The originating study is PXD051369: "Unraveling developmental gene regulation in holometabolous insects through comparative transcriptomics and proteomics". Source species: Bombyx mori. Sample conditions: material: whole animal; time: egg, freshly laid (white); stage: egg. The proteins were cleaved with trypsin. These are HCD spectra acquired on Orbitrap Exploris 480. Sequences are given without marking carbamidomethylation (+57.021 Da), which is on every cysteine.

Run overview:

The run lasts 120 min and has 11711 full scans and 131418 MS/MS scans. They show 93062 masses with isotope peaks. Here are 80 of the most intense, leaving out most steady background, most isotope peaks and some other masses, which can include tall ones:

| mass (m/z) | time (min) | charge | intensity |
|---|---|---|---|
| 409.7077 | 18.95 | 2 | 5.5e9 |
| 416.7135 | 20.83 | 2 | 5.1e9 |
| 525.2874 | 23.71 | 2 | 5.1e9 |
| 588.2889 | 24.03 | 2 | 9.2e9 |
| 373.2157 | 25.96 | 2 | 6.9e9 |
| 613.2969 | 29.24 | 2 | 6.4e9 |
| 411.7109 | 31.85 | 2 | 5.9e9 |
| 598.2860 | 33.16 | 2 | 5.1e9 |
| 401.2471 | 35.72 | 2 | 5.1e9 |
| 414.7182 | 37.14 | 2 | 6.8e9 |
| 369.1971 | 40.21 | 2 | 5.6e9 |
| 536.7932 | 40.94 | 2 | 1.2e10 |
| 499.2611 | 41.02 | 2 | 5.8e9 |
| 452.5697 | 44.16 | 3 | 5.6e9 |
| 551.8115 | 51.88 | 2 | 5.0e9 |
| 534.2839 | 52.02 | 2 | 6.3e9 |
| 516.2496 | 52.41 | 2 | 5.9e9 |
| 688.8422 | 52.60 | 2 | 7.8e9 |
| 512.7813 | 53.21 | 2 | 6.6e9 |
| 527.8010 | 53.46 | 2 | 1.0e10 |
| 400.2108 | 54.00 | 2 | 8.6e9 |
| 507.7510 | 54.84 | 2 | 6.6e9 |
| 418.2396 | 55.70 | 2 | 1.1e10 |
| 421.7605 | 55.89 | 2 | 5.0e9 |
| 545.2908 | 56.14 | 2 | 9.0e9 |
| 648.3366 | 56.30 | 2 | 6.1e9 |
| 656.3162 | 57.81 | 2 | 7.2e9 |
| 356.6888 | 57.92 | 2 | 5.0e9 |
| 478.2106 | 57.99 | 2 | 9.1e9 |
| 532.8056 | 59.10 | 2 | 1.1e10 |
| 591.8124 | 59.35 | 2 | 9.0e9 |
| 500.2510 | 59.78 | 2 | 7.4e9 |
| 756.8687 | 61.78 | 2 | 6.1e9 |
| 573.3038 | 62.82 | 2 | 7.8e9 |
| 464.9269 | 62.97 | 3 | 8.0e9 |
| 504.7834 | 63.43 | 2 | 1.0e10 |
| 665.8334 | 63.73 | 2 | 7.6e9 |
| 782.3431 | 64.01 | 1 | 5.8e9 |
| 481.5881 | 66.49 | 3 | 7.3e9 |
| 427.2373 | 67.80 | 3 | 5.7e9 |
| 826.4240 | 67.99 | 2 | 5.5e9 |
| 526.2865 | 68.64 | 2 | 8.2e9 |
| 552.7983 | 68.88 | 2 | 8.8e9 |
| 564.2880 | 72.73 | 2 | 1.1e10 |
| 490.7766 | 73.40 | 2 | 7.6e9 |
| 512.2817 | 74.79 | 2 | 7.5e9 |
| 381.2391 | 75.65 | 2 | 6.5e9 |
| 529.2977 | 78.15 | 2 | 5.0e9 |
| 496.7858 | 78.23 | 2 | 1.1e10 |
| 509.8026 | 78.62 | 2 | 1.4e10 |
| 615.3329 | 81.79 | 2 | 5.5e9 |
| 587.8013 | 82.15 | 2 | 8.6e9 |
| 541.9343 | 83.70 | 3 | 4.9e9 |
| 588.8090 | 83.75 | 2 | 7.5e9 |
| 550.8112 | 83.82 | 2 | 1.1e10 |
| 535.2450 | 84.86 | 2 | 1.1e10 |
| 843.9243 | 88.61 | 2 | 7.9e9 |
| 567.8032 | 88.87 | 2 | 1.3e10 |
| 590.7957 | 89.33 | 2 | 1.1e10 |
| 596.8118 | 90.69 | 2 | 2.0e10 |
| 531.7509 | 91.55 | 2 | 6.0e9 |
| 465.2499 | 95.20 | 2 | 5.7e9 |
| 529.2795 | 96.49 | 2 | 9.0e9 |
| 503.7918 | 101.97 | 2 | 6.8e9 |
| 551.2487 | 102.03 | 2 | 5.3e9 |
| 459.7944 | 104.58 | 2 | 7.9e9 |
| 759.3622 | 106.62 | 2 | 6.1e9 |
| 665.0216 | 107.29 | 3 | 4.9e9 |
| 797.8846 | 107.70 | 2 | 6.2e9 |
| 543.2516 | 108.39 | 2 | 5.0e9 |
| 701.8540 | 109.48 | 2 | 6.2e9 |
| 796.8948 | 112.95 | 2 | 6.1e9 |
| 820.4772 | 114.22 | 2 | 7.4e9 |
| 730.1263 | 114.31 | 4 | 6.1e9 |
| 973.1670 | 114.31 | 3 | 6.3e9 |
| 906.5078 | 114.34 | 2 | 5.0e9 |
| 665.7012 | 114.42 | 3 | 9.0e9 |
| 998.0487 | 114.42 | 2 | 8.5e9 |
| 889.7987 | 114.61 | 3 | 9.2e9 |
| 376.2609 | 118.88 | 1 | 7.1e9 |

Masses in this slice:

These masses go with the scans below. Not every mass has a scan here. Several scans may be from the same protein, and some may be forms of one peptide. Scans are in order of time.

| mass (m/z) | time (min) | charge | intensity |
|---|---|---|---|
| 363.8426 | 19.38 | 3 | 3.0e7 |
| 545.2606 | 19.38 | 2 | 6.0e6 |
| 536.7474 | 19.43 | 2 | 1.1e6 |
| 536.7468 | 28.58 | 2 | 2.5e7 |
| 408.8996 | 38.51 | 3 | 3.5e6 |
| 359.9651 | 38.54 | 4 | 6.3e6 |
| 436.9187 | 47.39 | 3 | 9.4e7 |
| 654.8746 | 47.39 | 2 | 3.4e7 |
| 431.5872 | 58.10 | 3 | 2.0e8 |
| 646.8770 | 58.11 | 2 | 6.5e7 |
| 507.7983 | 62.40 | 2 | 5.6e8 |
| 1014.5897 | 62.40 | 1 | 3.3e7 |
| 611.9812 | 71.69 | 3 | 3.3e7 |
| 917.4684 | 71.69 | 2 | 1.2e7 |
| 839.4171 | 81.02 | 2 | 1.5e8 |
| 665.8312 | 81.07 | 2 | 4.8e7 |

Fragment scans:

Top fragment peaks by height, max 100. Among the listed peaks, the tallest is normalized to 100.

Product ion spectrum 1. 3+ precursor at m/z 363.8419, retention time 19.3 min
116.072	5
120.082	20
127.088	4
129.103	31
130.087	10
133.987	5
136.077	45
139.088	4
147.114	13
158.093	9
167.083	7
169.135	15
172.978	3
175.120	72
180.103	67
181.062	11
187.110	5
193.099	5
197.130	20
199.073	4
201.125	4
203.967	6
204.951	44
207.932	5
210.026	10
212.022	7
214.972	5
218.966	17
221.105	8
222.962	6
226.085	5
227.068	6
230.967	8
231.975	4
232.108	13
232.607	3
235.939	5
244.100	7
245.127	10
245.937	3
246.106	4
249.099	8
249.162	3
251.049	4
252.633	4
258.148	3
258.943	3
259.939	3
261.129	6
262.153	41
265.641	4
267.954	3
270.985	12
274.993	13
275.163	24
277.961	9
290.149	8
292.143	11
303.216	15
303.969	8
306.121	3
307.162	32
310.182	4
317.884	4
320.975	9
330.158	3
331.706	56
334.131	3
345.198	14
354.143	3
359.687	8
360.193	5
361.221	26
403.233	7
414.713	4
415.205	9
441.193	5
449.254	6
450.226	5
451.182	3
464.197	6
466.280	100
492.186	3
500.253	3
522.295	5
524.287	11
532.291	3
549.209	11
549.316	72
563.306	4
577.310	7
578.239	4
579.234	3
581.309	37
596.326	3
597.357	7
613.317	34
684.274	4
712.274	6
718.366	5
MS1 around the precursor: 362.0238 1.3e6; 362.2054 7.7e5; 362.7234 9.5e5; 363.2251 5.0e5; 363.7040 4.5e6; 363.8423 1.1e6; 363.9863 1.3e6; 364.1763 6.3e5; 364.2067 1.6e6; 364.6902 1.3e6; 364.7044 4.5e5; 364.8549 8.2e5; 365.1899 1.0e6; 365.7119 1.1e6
Best candidate: QDQHGYVSR (almost certain, 99%)
Protein: SHSP domain-containing protein (101736652, A0A8R1WFA8)
What each peak is: y1 (175.120), y2 (262.153), y3 (361.221), y4 (524.287), y5 (581.309), y6 (718.366), y6^2 (359.687), y1-NH3 (158.093), y2-NH3 (245.127), y7-H2O^2 (414.713), y7-NH3^2 (415.205), b2-H2O (226.085), b2-NH3 (227.068), b3-H2O (354.143), b4-NH3 (492.186), b4-H2O^2 (246.106), b5-NH3 (549.209), b6-NH3 (712.274), Imm-Y (136.077)

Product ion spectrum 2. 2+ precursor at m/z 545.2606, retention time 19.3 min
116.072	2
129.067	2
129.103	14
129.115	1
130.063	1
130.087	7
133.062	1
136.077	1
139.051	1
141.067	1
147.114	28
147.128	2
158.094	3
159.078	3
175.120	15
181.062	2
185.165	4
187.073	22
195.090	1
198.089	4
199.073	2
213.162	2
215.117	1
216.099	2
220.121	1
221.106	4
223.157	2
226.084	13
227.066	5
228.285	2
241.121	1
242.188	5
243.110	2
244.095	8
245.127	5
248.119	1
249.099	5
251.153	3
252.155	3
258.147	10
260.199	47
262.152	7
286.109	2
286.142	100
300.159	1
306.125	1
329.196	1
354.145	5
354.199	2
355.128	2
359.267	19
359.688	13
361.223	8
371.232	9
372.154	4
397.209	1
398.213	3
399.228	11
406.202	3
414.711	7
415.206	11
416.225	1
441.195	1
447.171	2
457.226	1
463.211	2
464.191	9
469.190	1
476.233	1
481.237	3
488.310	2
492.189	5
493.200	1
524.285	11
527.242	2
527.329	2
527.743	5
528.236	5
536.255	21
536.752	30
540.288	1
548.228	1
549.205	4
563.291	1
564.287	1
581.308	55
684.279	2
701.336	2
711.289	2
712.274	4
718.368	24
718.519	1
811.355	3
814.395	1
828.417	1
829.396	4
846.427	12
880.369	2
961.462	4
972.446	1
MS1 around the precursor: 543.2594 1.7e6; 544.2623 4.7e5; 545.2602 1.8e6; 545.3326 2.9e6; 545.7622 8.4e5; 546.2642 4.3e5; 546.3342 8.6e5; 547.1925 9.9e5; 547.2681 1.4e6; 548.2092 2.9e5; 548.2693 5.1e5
Same neutral mass as scan 1, at another charge and at about the same time. Shared peaks include that scan's y1, y2, y3, y4, y5, y6 and y6^2.
Best candidate: QDQHGYVSR (almost certain, 99%)
Protein: SHSP domain-containing protein (101736652, A0A8R1WFA8)
What each peak is: y1 (175.120), y2 (262.152), y3 (361.223), y4 (524.285), y5 (581.308), y6 (718.368), y6^2 (359.688), y7 (846.427), y8 (961.462), y8^2 (481.237), b2 (244.095), b3 (372.154), y1-NH3 (158.094), y2-NH3 (245.127), y5-NH3 (564.287), y6-NH3 (701.336), y7-H2O (828.417), y7-NH3 (829.396), y7-H2O^2 (414.711), y7-NH3^2 (415.206), b2-H2O (226.084), b2-NH3 (227.066), b3-H2O (354.145), b3-NH3 (355.128), b4-NH3 (492.189), b5-H2O (548.228), b5-NH3 (549.205), b6-H2O (711.289), b6-NH3 (712.274), a2 (216.099), parent-H2O^2 (536.255), parent-NH3^2 (536.752), HG internal (195.090), HGYV internal (457.226), Imm-R (129.115), Imm-Y (136.077)

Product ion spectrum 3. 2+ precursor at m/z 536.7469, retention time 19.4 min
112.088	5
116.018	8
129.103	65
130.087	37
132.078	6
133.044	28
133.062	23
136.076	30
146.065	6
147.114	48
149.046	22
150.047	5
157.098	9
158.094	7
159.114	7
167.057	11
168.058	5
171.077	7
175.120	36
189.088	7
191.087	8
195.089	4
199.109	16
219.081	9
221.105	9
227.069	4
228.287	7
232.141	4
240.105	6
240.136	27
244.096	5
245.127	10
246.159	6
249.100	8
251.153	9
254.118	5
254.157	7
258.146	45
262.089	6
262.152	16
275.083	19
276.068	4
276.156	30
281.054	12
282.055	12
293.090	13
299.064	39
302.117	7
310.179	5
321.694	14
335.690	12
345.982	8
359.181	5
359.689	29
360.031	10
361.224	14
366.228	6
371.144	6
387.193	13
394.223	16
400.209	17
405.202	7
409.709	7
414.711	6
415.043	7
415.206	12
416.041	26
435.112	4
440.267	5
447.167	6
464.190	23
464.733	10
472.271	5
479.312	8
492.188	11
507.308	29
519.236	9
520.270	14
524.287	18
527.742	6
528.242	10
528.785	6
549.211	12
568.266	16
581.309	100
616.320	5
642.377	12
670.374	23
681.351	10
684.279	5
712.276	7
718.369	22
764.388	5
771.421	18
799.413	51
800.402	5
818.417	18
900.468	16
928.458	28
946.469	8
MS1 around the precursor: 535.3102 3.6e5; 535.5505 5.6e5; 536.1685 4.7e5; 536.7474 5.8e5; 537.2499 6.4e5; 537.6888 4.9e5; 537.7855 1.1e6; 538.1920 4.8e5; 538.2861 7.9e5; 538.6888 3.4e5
Relative to scan 1, this peptide measures about 17.02 Da lighter. Recurring here: that scan's y1, y2, y3, y4, y5, y6 and y6^2.
Best candidate: [-17.0265]-QDQHGYVSR (almost certain, 99%)
Protein: SHSP domain-containing protein (101736652, A0A8R1WFA8)
What each peak is: y1 (175.120), y2 (262.152), y3 (361.224), y4 (524.287), y5 (581.309), y6 (718.369), y6^2 (359.689), b2 (227.069), b4 (492.188), b5 (549.211), b6 (712.276), y1-NH3 (158.094), y2-NH3 (245.127), y7-H2O^2 (414.711), y7-NH3^2 (415.206), a4 (464.190), a6 (684.279), parent-H2O^2 (527.742), Imm-R-NH3 (112.088), Imm-Y (136.076)

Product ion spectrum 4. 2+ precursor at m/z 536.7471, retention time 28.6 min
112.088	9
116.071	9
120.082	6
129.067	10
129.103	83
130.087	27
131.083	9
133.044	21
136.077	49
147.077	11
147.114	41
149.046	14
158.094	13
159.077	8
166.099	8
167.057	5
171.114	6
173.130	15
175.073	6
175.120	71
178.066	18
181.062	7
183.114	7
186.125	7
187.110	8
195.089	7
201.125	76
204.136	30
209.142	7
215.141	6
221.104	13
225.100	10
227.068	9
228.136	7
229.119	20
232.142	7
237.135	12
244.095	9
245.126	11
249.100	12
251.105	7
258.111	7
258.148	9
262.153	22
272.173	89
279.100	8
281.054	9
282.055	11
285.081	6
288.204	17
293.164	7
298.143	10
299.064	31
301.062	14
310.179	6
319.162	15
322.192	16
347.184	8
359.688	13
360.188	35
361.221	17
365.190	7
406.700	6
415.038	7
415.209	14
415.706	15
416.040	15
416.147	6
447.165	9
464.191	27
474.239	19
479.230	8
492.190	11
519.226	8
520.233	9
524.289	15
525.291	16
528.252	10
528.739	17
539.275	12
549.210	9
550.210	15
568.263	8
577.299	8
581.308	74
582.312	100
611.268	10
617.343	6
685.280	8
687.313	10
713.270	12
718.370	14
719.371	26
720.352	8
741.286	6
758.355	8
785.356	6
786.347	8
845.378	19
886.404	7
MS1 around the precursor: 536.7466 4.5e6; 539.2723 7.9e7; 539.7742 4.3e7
Same precursor as scan 3, but 9 min later. Recurring here: scan 3's b5, y1, y2, y3, y4, y5, y6 and y6^2.
Best candidate: [-17.0265]-QDQHGYVSR (almost certain, 99%)
Protein: SHSP domain-containing protein (101736652, A0A8R1WFA8)
What each peak is: y1 (175.120), y2 (262.153), y3 (361.221), y4 (524.289), y5 (581.308), y6 (718.370), y6^2 (359.688), b2 (227.068), b4 (492.190), b5 (549.210), y1-NH3 (158.094), y2-NH3 (245.126), y7-NH3^2 (415.209), a4 (464.191), Imm-R-NH3 (112.088), Imm-Y (136.077)

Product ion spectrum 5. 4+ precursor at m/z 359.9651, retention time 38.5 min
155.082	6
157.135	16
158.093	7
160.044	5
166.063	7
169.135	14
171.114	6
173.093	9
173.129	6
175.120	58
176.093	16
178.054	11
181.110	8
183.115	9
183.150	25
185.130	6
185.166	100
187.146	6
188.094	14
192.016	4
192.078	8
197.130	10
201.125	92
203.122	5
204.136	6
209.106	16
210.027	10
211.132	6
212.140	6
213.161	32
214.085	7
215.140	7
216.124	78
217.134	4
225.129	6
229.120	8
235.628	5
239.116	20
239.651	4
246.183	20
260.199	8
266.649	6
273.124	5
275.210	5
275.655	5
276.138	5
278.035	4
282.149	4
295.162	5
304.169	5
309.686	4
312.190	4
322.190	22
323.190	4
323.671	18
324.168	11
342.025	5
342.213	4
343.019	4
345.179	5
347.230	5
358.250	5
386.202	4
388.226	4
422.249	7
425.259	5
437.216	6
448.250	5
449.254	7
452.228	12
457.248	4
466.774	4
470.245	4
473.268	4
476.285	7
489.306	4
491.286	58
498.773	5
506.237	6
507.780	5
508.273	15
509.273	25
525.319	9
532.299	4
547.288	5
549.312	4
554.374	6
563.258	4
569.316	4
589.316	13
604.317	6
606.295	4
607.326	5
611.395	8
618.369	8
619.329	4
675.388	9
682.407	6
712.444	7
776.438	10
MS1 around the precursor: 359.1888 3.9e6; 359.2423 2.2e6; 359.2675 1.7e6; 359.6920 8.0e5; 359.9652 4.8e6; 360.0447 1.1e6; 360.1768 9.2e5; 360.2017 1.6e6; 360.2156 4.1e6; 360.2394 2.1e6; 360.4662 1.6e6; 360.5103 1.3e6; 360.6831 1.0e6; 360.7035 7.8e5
Best candidate: IVPITHTGPVM[+15.9949]KK (almost certain, 99%)
Protein: SHSP domain-containing protein (101736652, A0A8R1WFA8)
What each peak is: y2 (275.210), y3 (422.249), y5 (618.369), y5^2 (309.686), y6 (675.388), y7 (776.438), y8^2 (457.248), y9^2 (507.780), b2 (213.161), y3-CH4SO (358.250), y5-CH4SO (554.374), y6-CH4SO (611.395), y7-CH4SO (712.444), y8-H2O^2 (448.250), y9-H2O^2 (498.773), a2 (185.166)

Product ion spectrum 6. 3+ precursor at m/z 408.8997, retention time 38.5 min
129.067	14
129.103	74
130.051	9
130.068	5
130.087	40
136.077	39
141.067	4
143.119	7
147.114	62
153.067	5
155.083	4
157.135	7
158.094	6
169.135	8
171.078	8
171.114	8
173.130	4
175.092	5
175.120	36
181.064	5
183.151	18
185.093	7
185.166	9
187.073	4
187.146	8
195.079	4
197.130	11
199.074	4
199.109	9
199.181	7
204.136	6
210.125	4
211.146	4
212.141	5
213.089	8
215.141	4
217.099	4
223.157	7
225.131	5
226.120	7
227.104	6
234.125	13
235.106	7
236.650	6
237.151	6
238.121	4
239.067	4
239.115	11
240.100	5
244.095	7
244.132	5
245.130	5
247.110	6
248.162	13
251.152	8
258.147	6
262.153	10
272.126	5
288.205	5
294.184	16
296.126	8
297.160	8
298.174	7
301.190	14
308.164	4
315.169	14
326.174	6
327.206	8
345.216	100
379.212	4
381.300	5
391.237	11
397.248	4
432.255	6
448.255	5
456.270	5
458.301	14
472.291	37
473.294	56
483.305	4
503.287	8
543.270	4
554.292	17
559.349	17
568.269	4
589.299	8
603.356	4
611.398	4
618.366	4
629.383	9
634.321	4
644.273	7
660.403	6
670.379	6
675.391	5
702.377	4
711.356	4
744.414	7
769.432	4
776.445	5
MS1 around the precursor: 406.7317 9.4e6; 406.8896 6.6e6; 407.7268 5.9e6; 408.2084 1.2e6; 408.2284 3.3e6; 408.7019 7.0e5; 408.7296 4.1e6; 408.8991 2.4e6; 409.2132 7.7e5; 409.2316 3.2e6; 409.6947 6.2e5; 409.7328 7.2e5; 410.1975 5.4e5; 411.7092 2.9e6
Against scan 5, this peptide measures about 212.15 Da lighter. The two peak together, so the shorter may have broken off the longer in the ion source. Recurring here: scan 5's y5, y6 and y7.
Best candidate: PITHTGPVM[+15.9949]KK (highly likely, 85%); alternatively PITHTGP[+15.9949]VMKK (less likely, 10%)
Protein: SHSP domain-containing protein (101736652, A0A8R1WFA8)
What each peak is for the first candidate: y1 (147.114), y5 (618.366), y6 (675.391), y7 (776.445), b2 (211.146), b4^2 (225.131), y1-H2O (129.103), y1-NH3 (130.087), b3-H2O (294.184), a2 (183.151)

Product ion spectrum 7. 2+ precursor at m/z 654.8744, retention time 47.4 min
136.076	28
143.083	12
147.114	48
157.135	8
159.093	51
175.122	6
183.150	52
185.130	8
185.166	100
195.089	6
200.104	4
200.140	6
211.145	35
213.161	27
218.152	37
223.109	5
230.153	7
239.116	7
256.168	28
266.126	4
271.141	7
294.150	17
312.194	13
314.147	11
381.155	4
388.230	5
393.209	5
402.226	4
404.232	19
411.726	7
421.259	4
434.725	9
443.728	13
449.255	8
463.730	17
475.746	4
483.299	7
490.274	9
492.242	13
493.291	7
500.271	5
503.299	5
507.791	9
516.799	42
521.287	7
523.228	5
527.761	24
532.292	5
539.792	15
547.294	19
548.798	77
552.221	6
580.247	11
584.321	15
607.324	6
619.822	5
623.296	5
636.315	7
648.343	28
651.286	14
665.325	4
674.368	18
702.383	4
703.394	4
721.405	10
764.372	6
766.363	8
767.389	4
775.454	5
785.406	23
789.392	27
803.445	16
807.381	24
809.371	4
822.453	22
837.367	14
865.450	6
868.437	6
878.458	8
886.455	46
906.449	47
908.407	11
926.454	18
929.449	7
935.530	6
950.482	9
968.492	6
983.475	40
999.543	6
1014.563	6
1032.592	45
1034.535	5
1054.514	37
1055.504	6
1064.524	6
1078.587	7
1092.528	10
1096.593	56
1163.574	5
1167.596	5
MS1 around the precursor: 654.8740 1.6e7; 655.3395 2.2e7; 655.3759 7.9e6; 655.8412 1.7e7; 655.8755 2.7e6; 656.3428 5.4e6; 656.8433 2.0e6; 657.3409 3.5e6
Compared with scan 5, the neutral mass is about 128.10 Da lighter. Recurring here: that scan's b2. Moved by the same mass: scan 5's y2 to 147.114 (y1 here), y3 to 294.150 (y2 here), y5 to 490.274 (y4 here), y6 to 547.294 (y5 here), y7 to 648.343 (y6 here).
Best candidate: IVPITHTGPVM[+15.9949]K (almost certain, 99%)
Protein: SHSP domain-containing protein (101736652, A0A8R1WFA8)
What each peak is: y1 (147.114), y2 (294.150), y4 (490.274), y5 (547.294), y6 (648.343), y7 (785.406), y7^2 (393.209), y8 (886.455), y8^2 (443.728), y9 (999.543), y9^2 (500.271), y10 (1096.593), y10^2 (548.798), b2 (213.161), y2-CH4SO (230.153), y5-CH4SO (483.299), y7-CH4SO (721.405), y7-H2O (767.389), y8-CH4SO (822.453), y8-H2O (868.437), y8-H2O^2 (434.725), y10-CH4SO (1032.592), y10-H2O (1078.587), y10-CH4SO^2 (516.799), y10-H2O^2 (539.792), a2 (185.166), PIT internal (312.194), PITH internal (449.255), PITHTG internal (607.324)
Apparently also in the isolation window: AAIAGHDGNVWAK, charge 2, m/z 655.34; its peaks: b2 (143.083), y2 (218.152), b3 (256.168), y3 (404.232), y4 (503.299), b6 (521.287), b7 (636.315), y6 (674.368), y7 (789.392), b9 (807.381), b10 (906.449), y8 (926.454), y9 (983.475), y10 (1054.514), b11 (1092.528), b12 (1163.574), y11 (1167.596)

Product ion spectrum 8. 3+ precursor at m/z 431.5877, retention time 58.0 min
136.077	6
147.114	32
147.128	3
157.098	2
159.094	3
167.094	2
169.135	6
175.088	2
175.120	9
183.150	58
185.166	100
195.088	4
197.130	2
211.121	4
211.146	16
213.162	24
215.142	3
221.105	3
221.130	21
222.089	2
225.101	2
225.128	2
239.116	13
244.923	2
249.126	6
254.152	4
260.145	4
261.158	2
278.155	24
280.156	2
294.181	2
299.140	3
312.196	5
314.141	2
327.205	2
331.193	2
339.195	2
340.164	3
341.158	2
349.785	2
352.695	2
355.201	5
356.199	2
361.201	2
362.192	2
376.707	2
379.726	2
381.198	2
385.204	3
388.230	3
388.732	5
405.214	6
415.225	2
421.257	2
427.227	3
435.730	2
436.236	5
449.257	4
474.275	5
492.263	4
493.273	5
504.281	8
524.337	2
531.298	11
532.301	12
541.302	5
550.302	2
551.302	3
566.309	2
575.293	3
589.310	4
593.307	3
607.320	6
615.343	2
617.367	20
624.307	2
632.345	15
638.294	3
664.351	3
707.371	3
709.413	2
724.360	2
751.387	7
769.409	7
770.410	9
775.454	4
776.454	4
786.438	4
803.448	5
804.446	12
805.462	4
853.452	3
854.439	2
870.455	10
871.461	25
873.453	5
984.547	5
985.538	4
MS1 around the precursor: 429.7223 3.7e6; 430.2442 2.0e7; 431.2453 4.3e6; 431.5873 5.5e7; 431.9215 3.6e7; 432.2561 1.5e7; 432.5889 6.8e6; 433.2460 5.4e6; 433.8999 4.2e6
Compared with scan 7, this peptide measures about 15.99 Da lighter. Shared peaks include scan 7's b2 and y1. Moved by the same mass: scan 7's y2 to 278.155, y4 to 474.275, y5 to 531.298, y6 to 632.345, y7 to 769.409.
Best candidate: IVPITHTGPVMK (almost certain, 99%)
Protein: SHSP domain-containing protein (101736652, A0A8R1WFA8)
What each peak is: y1 (147.114), y2 (278.155), y4 (474.275), y5 (531.298), y6 (632.345), y7 (769.409), y7^2 (385.204), y8 (870.455), y8^2 (435.730), y9^2 (492.263), b2 (213.162), b5 (524.337), y2-H2O (260.145), y7-H2O (751.387), a2 (185.166), GPV internal (254.152), THT internal (340.164), TGPV internal (355.201), PITHT internal (550.302), PITHTG internal (607.320)

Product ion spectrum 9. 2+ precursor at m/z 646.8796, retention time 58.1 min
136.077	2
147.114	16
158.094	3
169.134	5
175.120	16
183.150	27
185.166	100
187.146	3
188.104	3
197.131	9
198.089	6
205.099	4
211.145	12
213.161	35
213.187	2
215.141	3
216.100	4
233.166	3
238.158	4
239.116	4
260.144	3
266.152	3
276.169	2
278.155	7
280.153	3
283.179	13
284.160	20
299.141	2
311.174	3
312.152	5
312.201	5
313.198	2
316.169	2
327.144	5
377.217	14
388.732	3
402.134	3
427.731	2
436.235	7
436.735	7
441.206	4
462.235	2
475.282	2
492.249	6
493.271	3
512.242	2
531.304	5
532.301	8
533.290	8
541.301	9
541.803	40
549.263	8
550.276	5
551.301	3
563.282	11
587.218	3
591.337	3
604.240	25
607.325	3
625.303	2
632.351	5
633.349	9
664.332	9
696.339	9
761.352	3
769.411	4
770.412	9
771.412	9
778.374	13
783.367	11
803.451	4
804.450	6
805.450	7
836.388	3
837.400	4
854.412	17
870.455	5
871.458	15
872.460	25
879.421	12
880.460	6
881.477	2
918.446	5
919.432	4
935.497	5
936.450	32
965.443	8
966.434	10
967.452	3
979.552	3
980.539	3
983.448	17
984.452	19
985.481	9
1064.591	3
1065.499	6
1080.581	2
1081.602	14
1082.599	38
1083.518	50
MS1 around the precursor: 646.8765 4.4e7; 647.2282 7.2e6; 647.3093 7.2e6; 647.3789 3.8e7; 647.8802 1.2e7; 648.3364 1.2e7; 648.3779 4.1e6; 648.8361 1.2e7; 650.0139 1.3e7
The same neutral mass as scan 8, at another charge and at about the same time. Recurring here: scan 8's b2, y1, y2, y5, y6, y7 and y8.
Best candidate: IVPITHTGPVMK (almost certain, 99%)
Protein: SHSP domain-containing protein (101736652, A0A8R1WFA8)
What each peak is: y1 (147.114), y2 (278.155), y3 (377.217), y5 (531.304), y6 (632.351), y7 (769.411), y8 (870.455), y10 (1080.581), b2 (213.161), y2-H2O (260.144), a2 (185.166), PITHTG internal (607.325)

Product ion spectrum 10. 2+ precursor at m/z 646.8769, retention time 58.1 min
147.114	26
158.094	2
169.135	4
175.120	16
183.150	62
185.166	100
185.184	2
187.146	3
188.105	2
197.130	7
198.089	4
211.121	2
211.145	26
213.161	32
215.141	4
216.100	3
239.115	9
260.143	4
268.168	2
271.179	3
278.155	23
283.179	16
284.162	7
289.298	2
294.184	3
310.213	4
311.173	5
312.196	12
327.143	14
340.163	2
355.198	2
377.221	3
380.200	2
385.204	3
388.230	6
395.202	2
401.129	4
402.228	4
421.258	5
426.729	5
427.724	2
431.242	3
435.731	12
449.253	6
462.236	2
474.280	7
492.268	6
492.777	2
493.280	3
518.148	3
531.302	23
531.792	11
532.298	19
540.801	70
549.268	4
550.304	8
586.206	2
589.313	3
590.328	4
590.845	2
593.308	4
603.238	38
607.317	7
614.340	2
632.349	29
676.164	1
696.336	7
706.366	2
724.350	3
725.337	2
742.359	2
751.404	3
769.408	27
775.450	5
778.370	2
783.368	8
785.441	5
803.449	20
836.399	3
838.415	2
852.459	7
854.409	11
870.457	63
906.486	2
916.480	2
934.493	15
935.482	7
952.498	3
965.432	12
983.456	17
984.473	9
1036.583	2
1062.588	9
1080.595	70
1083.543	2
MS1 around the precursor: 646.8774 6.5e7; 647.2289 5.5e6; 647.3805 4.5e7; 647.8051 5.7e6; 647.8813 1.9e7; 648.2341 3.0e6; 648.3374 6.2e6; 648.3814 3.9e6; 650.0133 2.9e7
Same neutral mass as scan 8, at another charge and at about the same time. Recurring here: that scan's y2, y4, y5, y6, y7, y7^2, y8 and y8^2.
Best candidate: IVPITHTGPVMK (almost certain, 99%)
Protein: SHSP domain-containing protein (101736652, A0A8R1WFA8)
What each peak is: y1 (147.114), y2 (278.155), y3 (377.221), y4 (474.280), y5 (531.302), y6 (632.349), y7 (769.408), y7^2 (385.204), y8 (870.457), y8^2 (435.731), y10 (1080.595), y10^2 (540.801), b2 (213.161), b3 (310.213), y2-H2O (260.143), y6-H2O (614.340), y7-H2O (751.404), y8-H2O^2 (426.729), y10-H2O (1062.588), y10-H2O^2 (531.792), a2 (185.166), VP-CO internal (169.135), PI-CO internal (183.150), IT-CO internal (187.146), VP internal (197.130), TH-CO internal (211.121), PI internal (211.145), IT internal (215.141), TH internal (239.115), PIT-H2O internal (294.184), PIT internal (312.196), THT internal (340.163), TGPV internal (355.198), PITH internal (449.253), PITHT internal (550.304)

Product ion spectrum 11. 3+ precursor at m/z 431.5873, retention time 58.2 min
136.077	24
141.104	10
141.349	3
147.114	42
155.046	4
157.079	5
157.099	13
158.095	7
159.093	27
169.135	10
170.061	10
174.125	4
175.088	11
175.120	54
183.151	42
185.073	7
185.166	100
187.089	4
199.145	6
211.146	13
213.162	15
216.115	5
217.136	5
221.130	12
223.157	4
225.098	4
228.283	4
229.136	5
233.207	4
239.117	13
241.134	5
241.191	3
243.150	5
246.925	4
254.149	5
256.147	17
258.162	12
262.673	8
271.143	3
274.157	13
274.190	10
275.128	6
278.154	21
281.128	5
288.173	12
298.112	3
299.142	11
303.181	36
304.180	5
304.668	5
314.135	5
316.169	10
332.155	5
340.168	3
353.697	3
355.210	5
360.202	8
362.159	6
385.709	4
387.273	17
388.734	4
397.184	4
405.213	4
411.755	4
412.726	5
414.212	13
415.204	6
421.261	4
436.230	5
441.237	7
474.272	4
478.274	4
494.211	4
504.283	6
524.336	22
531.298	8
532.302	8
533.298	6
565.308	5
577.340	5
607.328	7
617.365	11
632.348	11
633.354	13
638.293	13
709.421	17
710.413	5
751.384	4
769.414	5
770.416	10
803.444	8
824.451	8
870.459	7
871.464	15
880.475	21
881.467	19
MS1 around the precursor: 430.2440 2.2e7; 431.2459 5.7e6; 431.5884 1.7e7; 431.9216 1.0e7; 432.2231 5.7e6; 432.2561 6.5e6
Same neutral mass as scan 10, at another charge and at about the same time. Shared peaks include scan 10's b2, y1, y2, y4, y5, y6, y7 and y8.
Best candidate: IVPITHTGPVMK (almost certain, 99%)
Protein: SHSP domain-containing protein (101736652, A0A8R1WFA8)
What each peak is: y1 (147.114), y2 (278.154), y4 (474.272), y5 (531.298), y6 (632.348), y7 (769.414), y8 (870.459), b2 (213.162), b5 (524.336), y3-NH3 (360.202), y7-H2O (751.384), a2 (185.166), GPV internal (254.149), THTG internal (397.184), PITHTG internal (607.328)

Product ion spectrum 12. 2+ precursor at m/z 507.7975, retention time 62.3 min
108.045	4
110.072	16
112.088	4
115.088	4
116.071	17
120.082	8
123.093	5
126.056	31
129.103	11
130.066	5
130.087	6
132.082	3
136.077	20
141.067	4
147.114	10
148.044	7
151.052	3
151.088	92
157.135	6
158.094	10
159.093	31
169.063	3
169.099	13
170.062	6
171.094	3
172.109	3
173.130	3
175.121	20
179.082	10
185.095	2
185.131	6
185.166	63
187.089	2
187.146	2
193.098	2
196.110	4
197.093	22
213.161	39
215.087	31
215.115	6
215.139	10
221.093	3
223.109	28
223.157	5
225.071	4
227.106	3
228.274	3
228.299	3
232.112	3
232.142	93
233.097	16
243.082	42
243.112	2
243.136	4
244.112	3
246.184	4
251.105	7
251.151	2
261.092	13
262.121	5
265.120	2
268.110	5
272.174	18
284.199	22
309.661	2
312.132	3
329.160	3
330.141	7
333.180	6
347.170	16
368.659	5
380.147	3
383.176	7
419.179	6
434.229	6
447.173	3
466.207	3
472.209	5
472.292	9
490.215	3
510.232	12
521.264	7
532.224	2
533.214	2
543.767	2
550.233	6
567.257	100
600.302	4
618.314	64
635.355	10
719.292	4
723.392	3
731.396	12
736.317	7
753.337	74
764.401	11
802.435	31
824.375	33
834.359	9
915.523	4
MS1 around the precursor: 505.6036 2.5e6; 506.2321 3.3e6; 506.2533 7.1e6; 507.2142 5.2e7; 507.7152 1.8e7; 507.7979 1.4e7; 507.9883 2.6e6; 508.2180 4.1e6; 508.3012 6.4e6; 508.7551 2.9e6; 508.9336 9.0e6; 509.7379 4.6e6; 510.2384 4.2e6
Best candidate: VLALPSTGEK (almost certain, 99%)
Protein: SHSP domain-containing protein (101736652, A0A8R1WFA8)
What each peak is: y1 (147.114), y3 (333.180), y4 (434.229), y5 (521.264), y6 (618.314), y6^2 (309.661), y7 (731.396), y8 (802.435), y9 (915.523), b2 (213.161), b3 (284.199), y1-H2O (129.103), y1-NH3 (130.087), y6-H2O (600.302), a2 (185.166), PSTGE internal (472.209)

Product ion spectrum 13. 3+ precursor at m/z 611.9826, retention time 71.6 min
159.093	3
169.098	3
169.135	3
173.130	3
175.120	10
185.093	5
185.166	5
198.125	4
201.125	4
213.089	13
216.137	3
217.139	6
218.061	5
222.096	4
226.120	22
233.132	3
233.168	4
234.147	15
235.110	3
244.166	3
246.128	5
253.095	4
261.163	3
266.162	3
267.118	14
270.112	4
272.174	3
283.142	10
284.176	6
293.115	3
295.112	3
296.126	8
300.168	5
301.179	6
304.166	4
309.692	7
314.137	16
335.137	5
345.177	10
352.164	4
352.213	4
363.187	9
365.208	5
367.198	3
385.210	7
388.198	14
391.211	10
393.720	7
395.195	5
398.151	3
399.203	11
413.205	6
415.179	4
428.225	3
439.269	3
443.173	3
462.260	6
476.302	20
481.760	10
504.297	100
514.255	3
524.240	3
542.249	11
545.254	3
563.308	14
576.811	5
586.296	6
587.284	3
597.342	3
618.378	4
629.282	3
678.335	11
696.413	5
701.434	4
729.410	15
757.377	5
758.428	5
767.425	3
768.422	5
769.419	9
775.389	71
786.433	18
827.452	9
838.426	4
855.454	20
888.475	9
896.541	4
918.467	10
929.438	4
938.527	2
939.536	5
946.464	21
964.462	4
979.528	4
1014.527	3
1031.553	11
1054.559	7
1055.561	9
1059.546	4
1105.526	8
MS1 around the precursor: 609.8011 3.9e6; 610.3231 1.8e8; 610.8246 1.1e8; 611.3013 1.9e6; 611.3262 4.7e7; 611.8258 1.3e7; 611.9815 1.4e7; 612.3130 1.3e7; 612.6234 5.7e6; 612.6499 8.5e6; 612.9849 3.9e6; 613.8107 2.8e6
Best candidate: RYALPQGCLPDTVESK (almost certain, 99%)
Protein: SHSP domain-containing protein (101736652, A0A8R1WFA8)
What each peak is: y2 (234.147), y3 (363.187), y4 (462.260), y5 (563.308), y6 (678.335), y7 (775.389), y7^2 (388.198), y8 (888.475), y10 (1105.526), b3 (391.211), b4 (504.297), b5^2 (301.179), b6 (729.410), b6^2 (365.208), b7 (786.433), b7^2 (393.720), b8 (946.464), b9 (1059.546), y2-H2O (216.137), y3-H2O (345.177), y7-H2O (757.377), b7-H2O (768.422), b7-NH3^2 (385.210), b8-NH3 (929.438), a4 (476.302), a8 (918.467), a9 (1031.553), TV-CO internal (173.130), PD-CO internal (185.093), PQ-CO internal (198.125), TV internal (201.125), PD internal (213.089), GC internal (218.061), PQ internal (226.120), YA internal (235.110), PQG internal (283.142), PDT-H2O internal (296.126), PDT internal (314.137), PDTV internal (413.205), PQGC internal (443.173), PDTVE internal (542.249), PDTVES internal (629.282)

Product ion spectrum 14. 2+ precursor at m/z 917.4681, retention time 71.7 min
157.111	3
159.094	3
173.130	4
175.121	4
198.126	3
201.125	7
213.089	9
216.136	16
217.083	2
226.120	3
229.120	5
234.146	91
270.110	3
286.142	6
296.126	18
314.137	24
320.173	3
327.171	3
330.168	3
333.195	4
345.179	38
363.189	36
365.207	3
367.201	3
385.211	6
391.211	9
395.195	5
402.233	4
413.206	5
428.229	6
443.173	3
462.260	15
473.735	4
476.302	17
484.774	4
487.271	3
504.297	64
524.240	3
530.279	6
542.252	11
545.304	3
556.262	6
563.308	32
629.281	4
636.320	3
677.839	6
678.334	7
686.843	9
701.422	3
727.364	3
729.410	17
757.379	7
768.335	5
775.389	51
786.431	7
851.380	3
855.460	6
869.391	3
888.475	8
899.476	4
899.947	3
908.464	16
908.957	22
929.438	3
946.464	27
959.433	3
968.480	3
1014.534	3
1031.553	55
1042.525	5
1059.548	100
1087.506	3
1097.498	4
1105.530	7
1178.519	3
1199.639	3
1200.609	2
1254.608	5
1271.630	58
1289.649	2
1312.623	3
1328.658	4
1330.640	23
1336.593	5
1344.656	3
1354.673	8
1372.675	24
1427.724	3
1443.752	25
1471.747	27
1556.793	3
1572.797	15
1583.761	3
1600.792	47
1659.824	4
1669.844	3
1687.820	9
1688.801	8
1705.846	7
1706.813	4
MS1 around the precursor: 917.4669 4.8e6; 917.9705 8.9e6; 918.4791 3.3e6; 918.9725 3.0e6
Same neutral mass as scan 13, in a different charge state and at about the same time. The peaks in common include that scan's y2, y3, y4, y5, y6, y7, y8 and y10.
Best candidate: RYALPQGCLPDTVESK (almost certain, 99%)
Protein: SHSP domain-containing protein (101736652, A0A8R1WFA8)
What each peak is: y2 (234.146), y3 (363.189), y4 (462.260), y5 (563.308), y6 (678.334), y7 (775.389), y8 (888.475), y10 (1105.530), y12 (1330.640), b2 (320.173), b3 (391.211), b4 (504.297), b6 (729.410), b7 (786.431), b8 (946.464), b8^2 (473.735), b9 (1059.548), b9^2 (530.279), b11 (1271.630), b11^2 (636.320), b12 (1372.675), b12^2 (686.843), b13 (1471.747), b14 (1600.792), b15 (1687.820), y2-H2O (216.136), y3-H2O (345.179), y7-H2O (757.379), y12-H2O (1312.623), y15-H2O (1659.824), b4-NH3 (487.271), b8-NH3 (929.438), b9-NH3 (1042.525), b11-NH3 (1254.608), b12-H2O (1354.673), b12-H2O^2 (677.839), b14-NH3 (1583.761), a4 (476.302), a9 (1031.553), a13 (1443.752), a14 (1572.797), parent-H2O^2 (908.464), parent-NH3^2 (908.957), TV-CO internal (173.130), PQ-CO internal (198.126), TV internal (201.125), PD internal (213.089), DT internal (217.083), PQ internal (226.120), VE internal (229.120), PDT-H2O internal (296.126), PDT internal (314.137), TVE internal (330.168), PDTV internal (413.206), PQGC internal (443.173), PDTVE internal (542.252), PQGCL internal (556.262), PDTVES internal (629.281)

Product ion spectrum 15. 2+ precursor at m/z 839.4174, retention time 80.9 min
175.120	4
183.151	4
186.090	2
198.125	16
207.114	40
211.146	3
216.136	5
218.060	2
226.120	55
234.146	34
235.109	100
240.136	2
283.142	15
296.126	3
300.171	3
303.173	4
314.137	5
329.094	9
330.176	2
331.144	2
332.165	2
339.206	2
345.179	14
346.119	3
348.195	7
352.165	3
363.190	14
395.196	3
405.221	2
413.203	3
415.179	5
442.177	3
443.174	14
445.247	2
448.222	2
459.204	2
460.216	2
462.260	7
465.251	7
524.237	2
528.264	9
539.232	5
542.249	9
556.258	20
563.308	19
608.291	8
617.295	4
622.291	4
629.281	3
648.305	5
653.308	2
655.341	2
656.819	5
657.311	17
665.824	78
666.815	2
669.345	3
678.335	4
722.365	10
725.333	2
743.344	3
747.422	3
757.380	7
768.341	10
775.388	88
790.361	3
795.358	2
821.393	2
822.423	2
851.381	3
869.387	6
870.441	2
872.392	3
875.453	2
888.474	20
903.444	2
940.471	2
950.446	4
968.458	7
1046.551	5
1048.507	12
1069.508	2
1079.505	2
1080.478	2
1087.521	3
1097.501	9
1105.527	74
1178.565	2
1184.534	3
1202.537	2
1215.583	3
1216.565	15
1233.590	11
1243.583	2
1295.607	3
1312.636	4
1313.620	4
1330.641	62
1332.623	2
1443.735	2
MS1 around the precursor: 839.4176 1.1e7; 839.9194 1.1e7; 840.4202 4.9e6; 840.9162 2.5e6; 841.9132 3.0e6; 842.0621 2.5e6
Compared with scan 14, the neutral mass is about 156.10 Da lighter. Shared peaks include that scan's y3, y4, y5, y6, y7, y8, y10 and y12. Shifted by that mass: scan 14's b3 to 235.109 (b2 here), b4 to 348.195 (b3 here), b8 to 790.361 (b7 here), b9 to 903.444 (b8 here), b12 to 1216.565 (b11 here).
Best candidate: YALPQGCLPDTVESK (almost certain, 99%)
Protein: SHSP domain-containing protein (101736652, A0A8R1WFA8)
What each peak is: y2 (234.146), y3 (363.190), y4 (462.260), y5 (563.308), y6 (678.335), y7 (775.388), y8 (888.474), y9 (1048.507), y10 (1105.527), y11 (1233.590), y11^2 (617.295), y12 (1330.641), y12^2 (665.824), y13 (1443.735), y13^2 (722.365), b2 (235.109), b3 (348.195), b4 (445.247), b7 (790.361), b8 (903.444), b11 (1216.565), y2-H2O (216.136), y3-H2O (345.179), y7-H2O (757.380), y10-H2O (1087.521), y11-H2O (1215.583), y11-H2O^2 (608.291), y12-H2O (1312.636), y12-NH3 (1313.620), y12-H2O^2 (656.819), y12-NH3^2 (657.311), a2 (207.114), a8 (875.453), LP-CO internal (183.151), QG internal (186.090), PQ-CO internal (198.125), LP internal (211.146), GC internal (218.060), PQ internal (226.120), PQG internal (283.142), PDT-H2O internal (296.126), PDT internal (314.137), GCL internal (331.144), LPQ internal (339.206), QGC internal (346.119), PDTV internal (413.203), PQGC internal (443.174), QGCL internal (459.204), PDTVE internal (542.249), PQGCL internal (556.258), PDTVES internal (629.281), PQGCLP internal (653.308)

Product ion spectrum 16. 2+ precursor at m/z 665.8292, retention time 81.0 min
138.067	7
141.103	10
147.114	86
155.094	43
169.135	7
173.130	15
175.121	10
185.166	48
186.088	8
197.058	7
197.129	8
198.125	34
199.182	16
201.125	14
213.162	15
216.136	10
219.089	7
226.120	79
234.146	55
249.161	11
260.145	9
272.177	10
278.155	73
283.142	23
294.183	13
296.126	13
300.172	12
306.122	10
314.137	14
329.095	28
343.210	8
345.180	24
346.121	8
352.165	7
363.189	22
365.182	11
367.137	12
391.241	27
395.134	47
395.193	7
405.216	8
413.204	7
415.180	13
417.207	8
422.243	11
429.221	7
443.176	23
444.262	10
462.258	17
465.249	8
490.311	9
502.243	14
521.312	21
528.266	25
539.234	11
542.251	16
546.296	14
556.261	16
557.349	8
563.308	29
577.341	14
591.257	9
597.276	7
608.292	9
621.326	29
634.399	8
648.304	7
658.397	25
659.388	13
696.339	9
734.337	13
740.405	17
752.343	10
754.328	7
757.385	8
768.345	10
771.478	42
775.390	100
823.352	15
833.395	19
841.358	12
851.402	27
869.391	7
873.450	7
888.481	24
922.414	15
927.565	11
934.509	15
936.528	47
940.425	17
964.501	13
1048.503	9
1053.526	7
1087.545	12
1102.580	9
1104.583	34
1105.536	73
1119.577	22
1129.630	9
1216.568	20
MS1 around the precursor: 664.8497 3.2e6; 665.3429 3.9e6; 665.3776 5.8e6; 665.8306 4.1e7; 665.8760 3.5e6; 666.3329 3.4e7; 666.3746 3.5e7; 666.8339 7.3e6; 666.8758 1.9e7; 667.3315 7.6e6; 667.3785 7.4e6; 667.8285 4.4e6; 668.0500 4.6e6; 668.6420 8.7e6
Relative to scan 15, this peptide measures about 347.18 Da lighter. Recurring here: scan 15's y2, y3, y4, y5, y7, y8, y9 and y10. Moved by the same mass: scan 15's b7 to 443.176 (b4 here), b8 to 556.261 (b5 here), b11 to 869.391 (b8 here).
Best candidate: PQGCLPDTVESK (highly likely, 90%)
Protein: SHSP domain-containing protein (101736652, A0A8R1WFA8)
What each peak is: y1 (147.114), y2 (234.146), y3 (363.189), y4 (462.258), y5 (563.308), y7 (775.390), y8 (888.481), y9 (1048.503), y10 (1105.536), b2 (226.120), b3 (283.142), b4 (443.176), b5 (556.261), b7 (768.345), b8 (869.391), y2-H2O (216.136), y3-H2O (345.180), y7-H2O (757.385), y11-NH3 (1216.568), y11-H2O^2 (608.292), b5-NH3 (539.234), a2 (198.125), a4 (415.180), a5 (528.266), PDT-H2O internal (296.126), PDT internal (314.137), QGC internal (346.121), PDTV internal (413.204), PDTVE internal (542.251)

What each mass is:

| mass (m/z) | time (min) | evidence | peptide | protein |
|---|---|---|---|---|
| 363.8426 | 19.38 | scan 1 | QDQHGYVSR | SHSP domain-containing protein (A0A8R1WFA8) |
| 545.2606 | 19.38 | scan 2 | QDQHGYVSR | SHSP domain-containing protein (A0A8R1WFA8) |
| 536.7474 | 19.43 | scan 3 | [-17.0265]-QDQHGYVSR | SHSP domain-containing protein (A0A8R1WFA8) |
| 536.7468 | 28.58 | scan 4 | [-17.0265]-QDQHGYVSR | SHSP domain-containing protein (A0A8R1WFA8) |
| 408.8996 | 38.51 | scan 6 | PITHTGPVM[+15.9949]KK (site uncertain) | SHSP domain-containing protein (A0A8R1WFA8) |
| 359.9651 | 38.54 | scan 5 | IVPITHTGPVM[+15.9949]KK | SHSP domain-containing protein (A0A8R1WFA8) |
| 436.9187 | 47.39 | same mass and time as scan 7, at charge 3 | IVPITHTGPVM[+15.9949]K | SHSP domain-containing protein (A0A8R1WFA8) |
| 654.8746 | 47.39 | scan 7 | IVPITHTGPVM[+15.9949]K | SHSP domain-containing protein (A0A8R1WFA8) |
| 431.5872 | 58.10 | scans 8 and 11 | IVPITHTGPVMK | SHSP domain-containing protein (A0A8R1WFA8) |
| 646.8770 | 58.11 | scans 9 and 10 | IVPITHTGPVMK | SHSP domain-containing protein (A0A8R1WFA8) |
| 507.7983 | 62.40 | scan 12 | VLALPSTGEK | SHSP domain-containing protein (A0A8R1WFA8) |
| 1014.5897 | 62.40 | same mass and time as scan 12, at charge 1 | VLALPSTGEK | SHSP domain-containing protein (A0A8R1WFA8) |
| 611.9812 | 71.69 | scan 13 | RYALPQGCLPDTVESK | SHSP domain-containing protein (A0A8R1WFA8) |
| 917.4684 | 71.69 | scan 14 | RYALPQGCLPDTVESK | SHSP domain-containing protein (A0A8R1WFA8) |
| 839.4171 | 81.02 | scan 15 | YALPQGCLPDTVESK | SHSP domain-containing protein (A0A8R1WFA8) |
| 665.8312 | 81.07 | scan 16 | PQGCLPDTVESK | SHSP domain-containing protein (A0A8R1WFA8) |

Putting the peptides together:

- Scans 1, 2, 3, 4, 5, 6, 7, 8, 9, 10, 11, 12, 13, 14, 15 and 16: 8 peptides of SHSP domain-containing protein (101736652, A0A8R1WFA8). These scans cover residues 135-143, 148-163 and 177-199 of its 210 residues.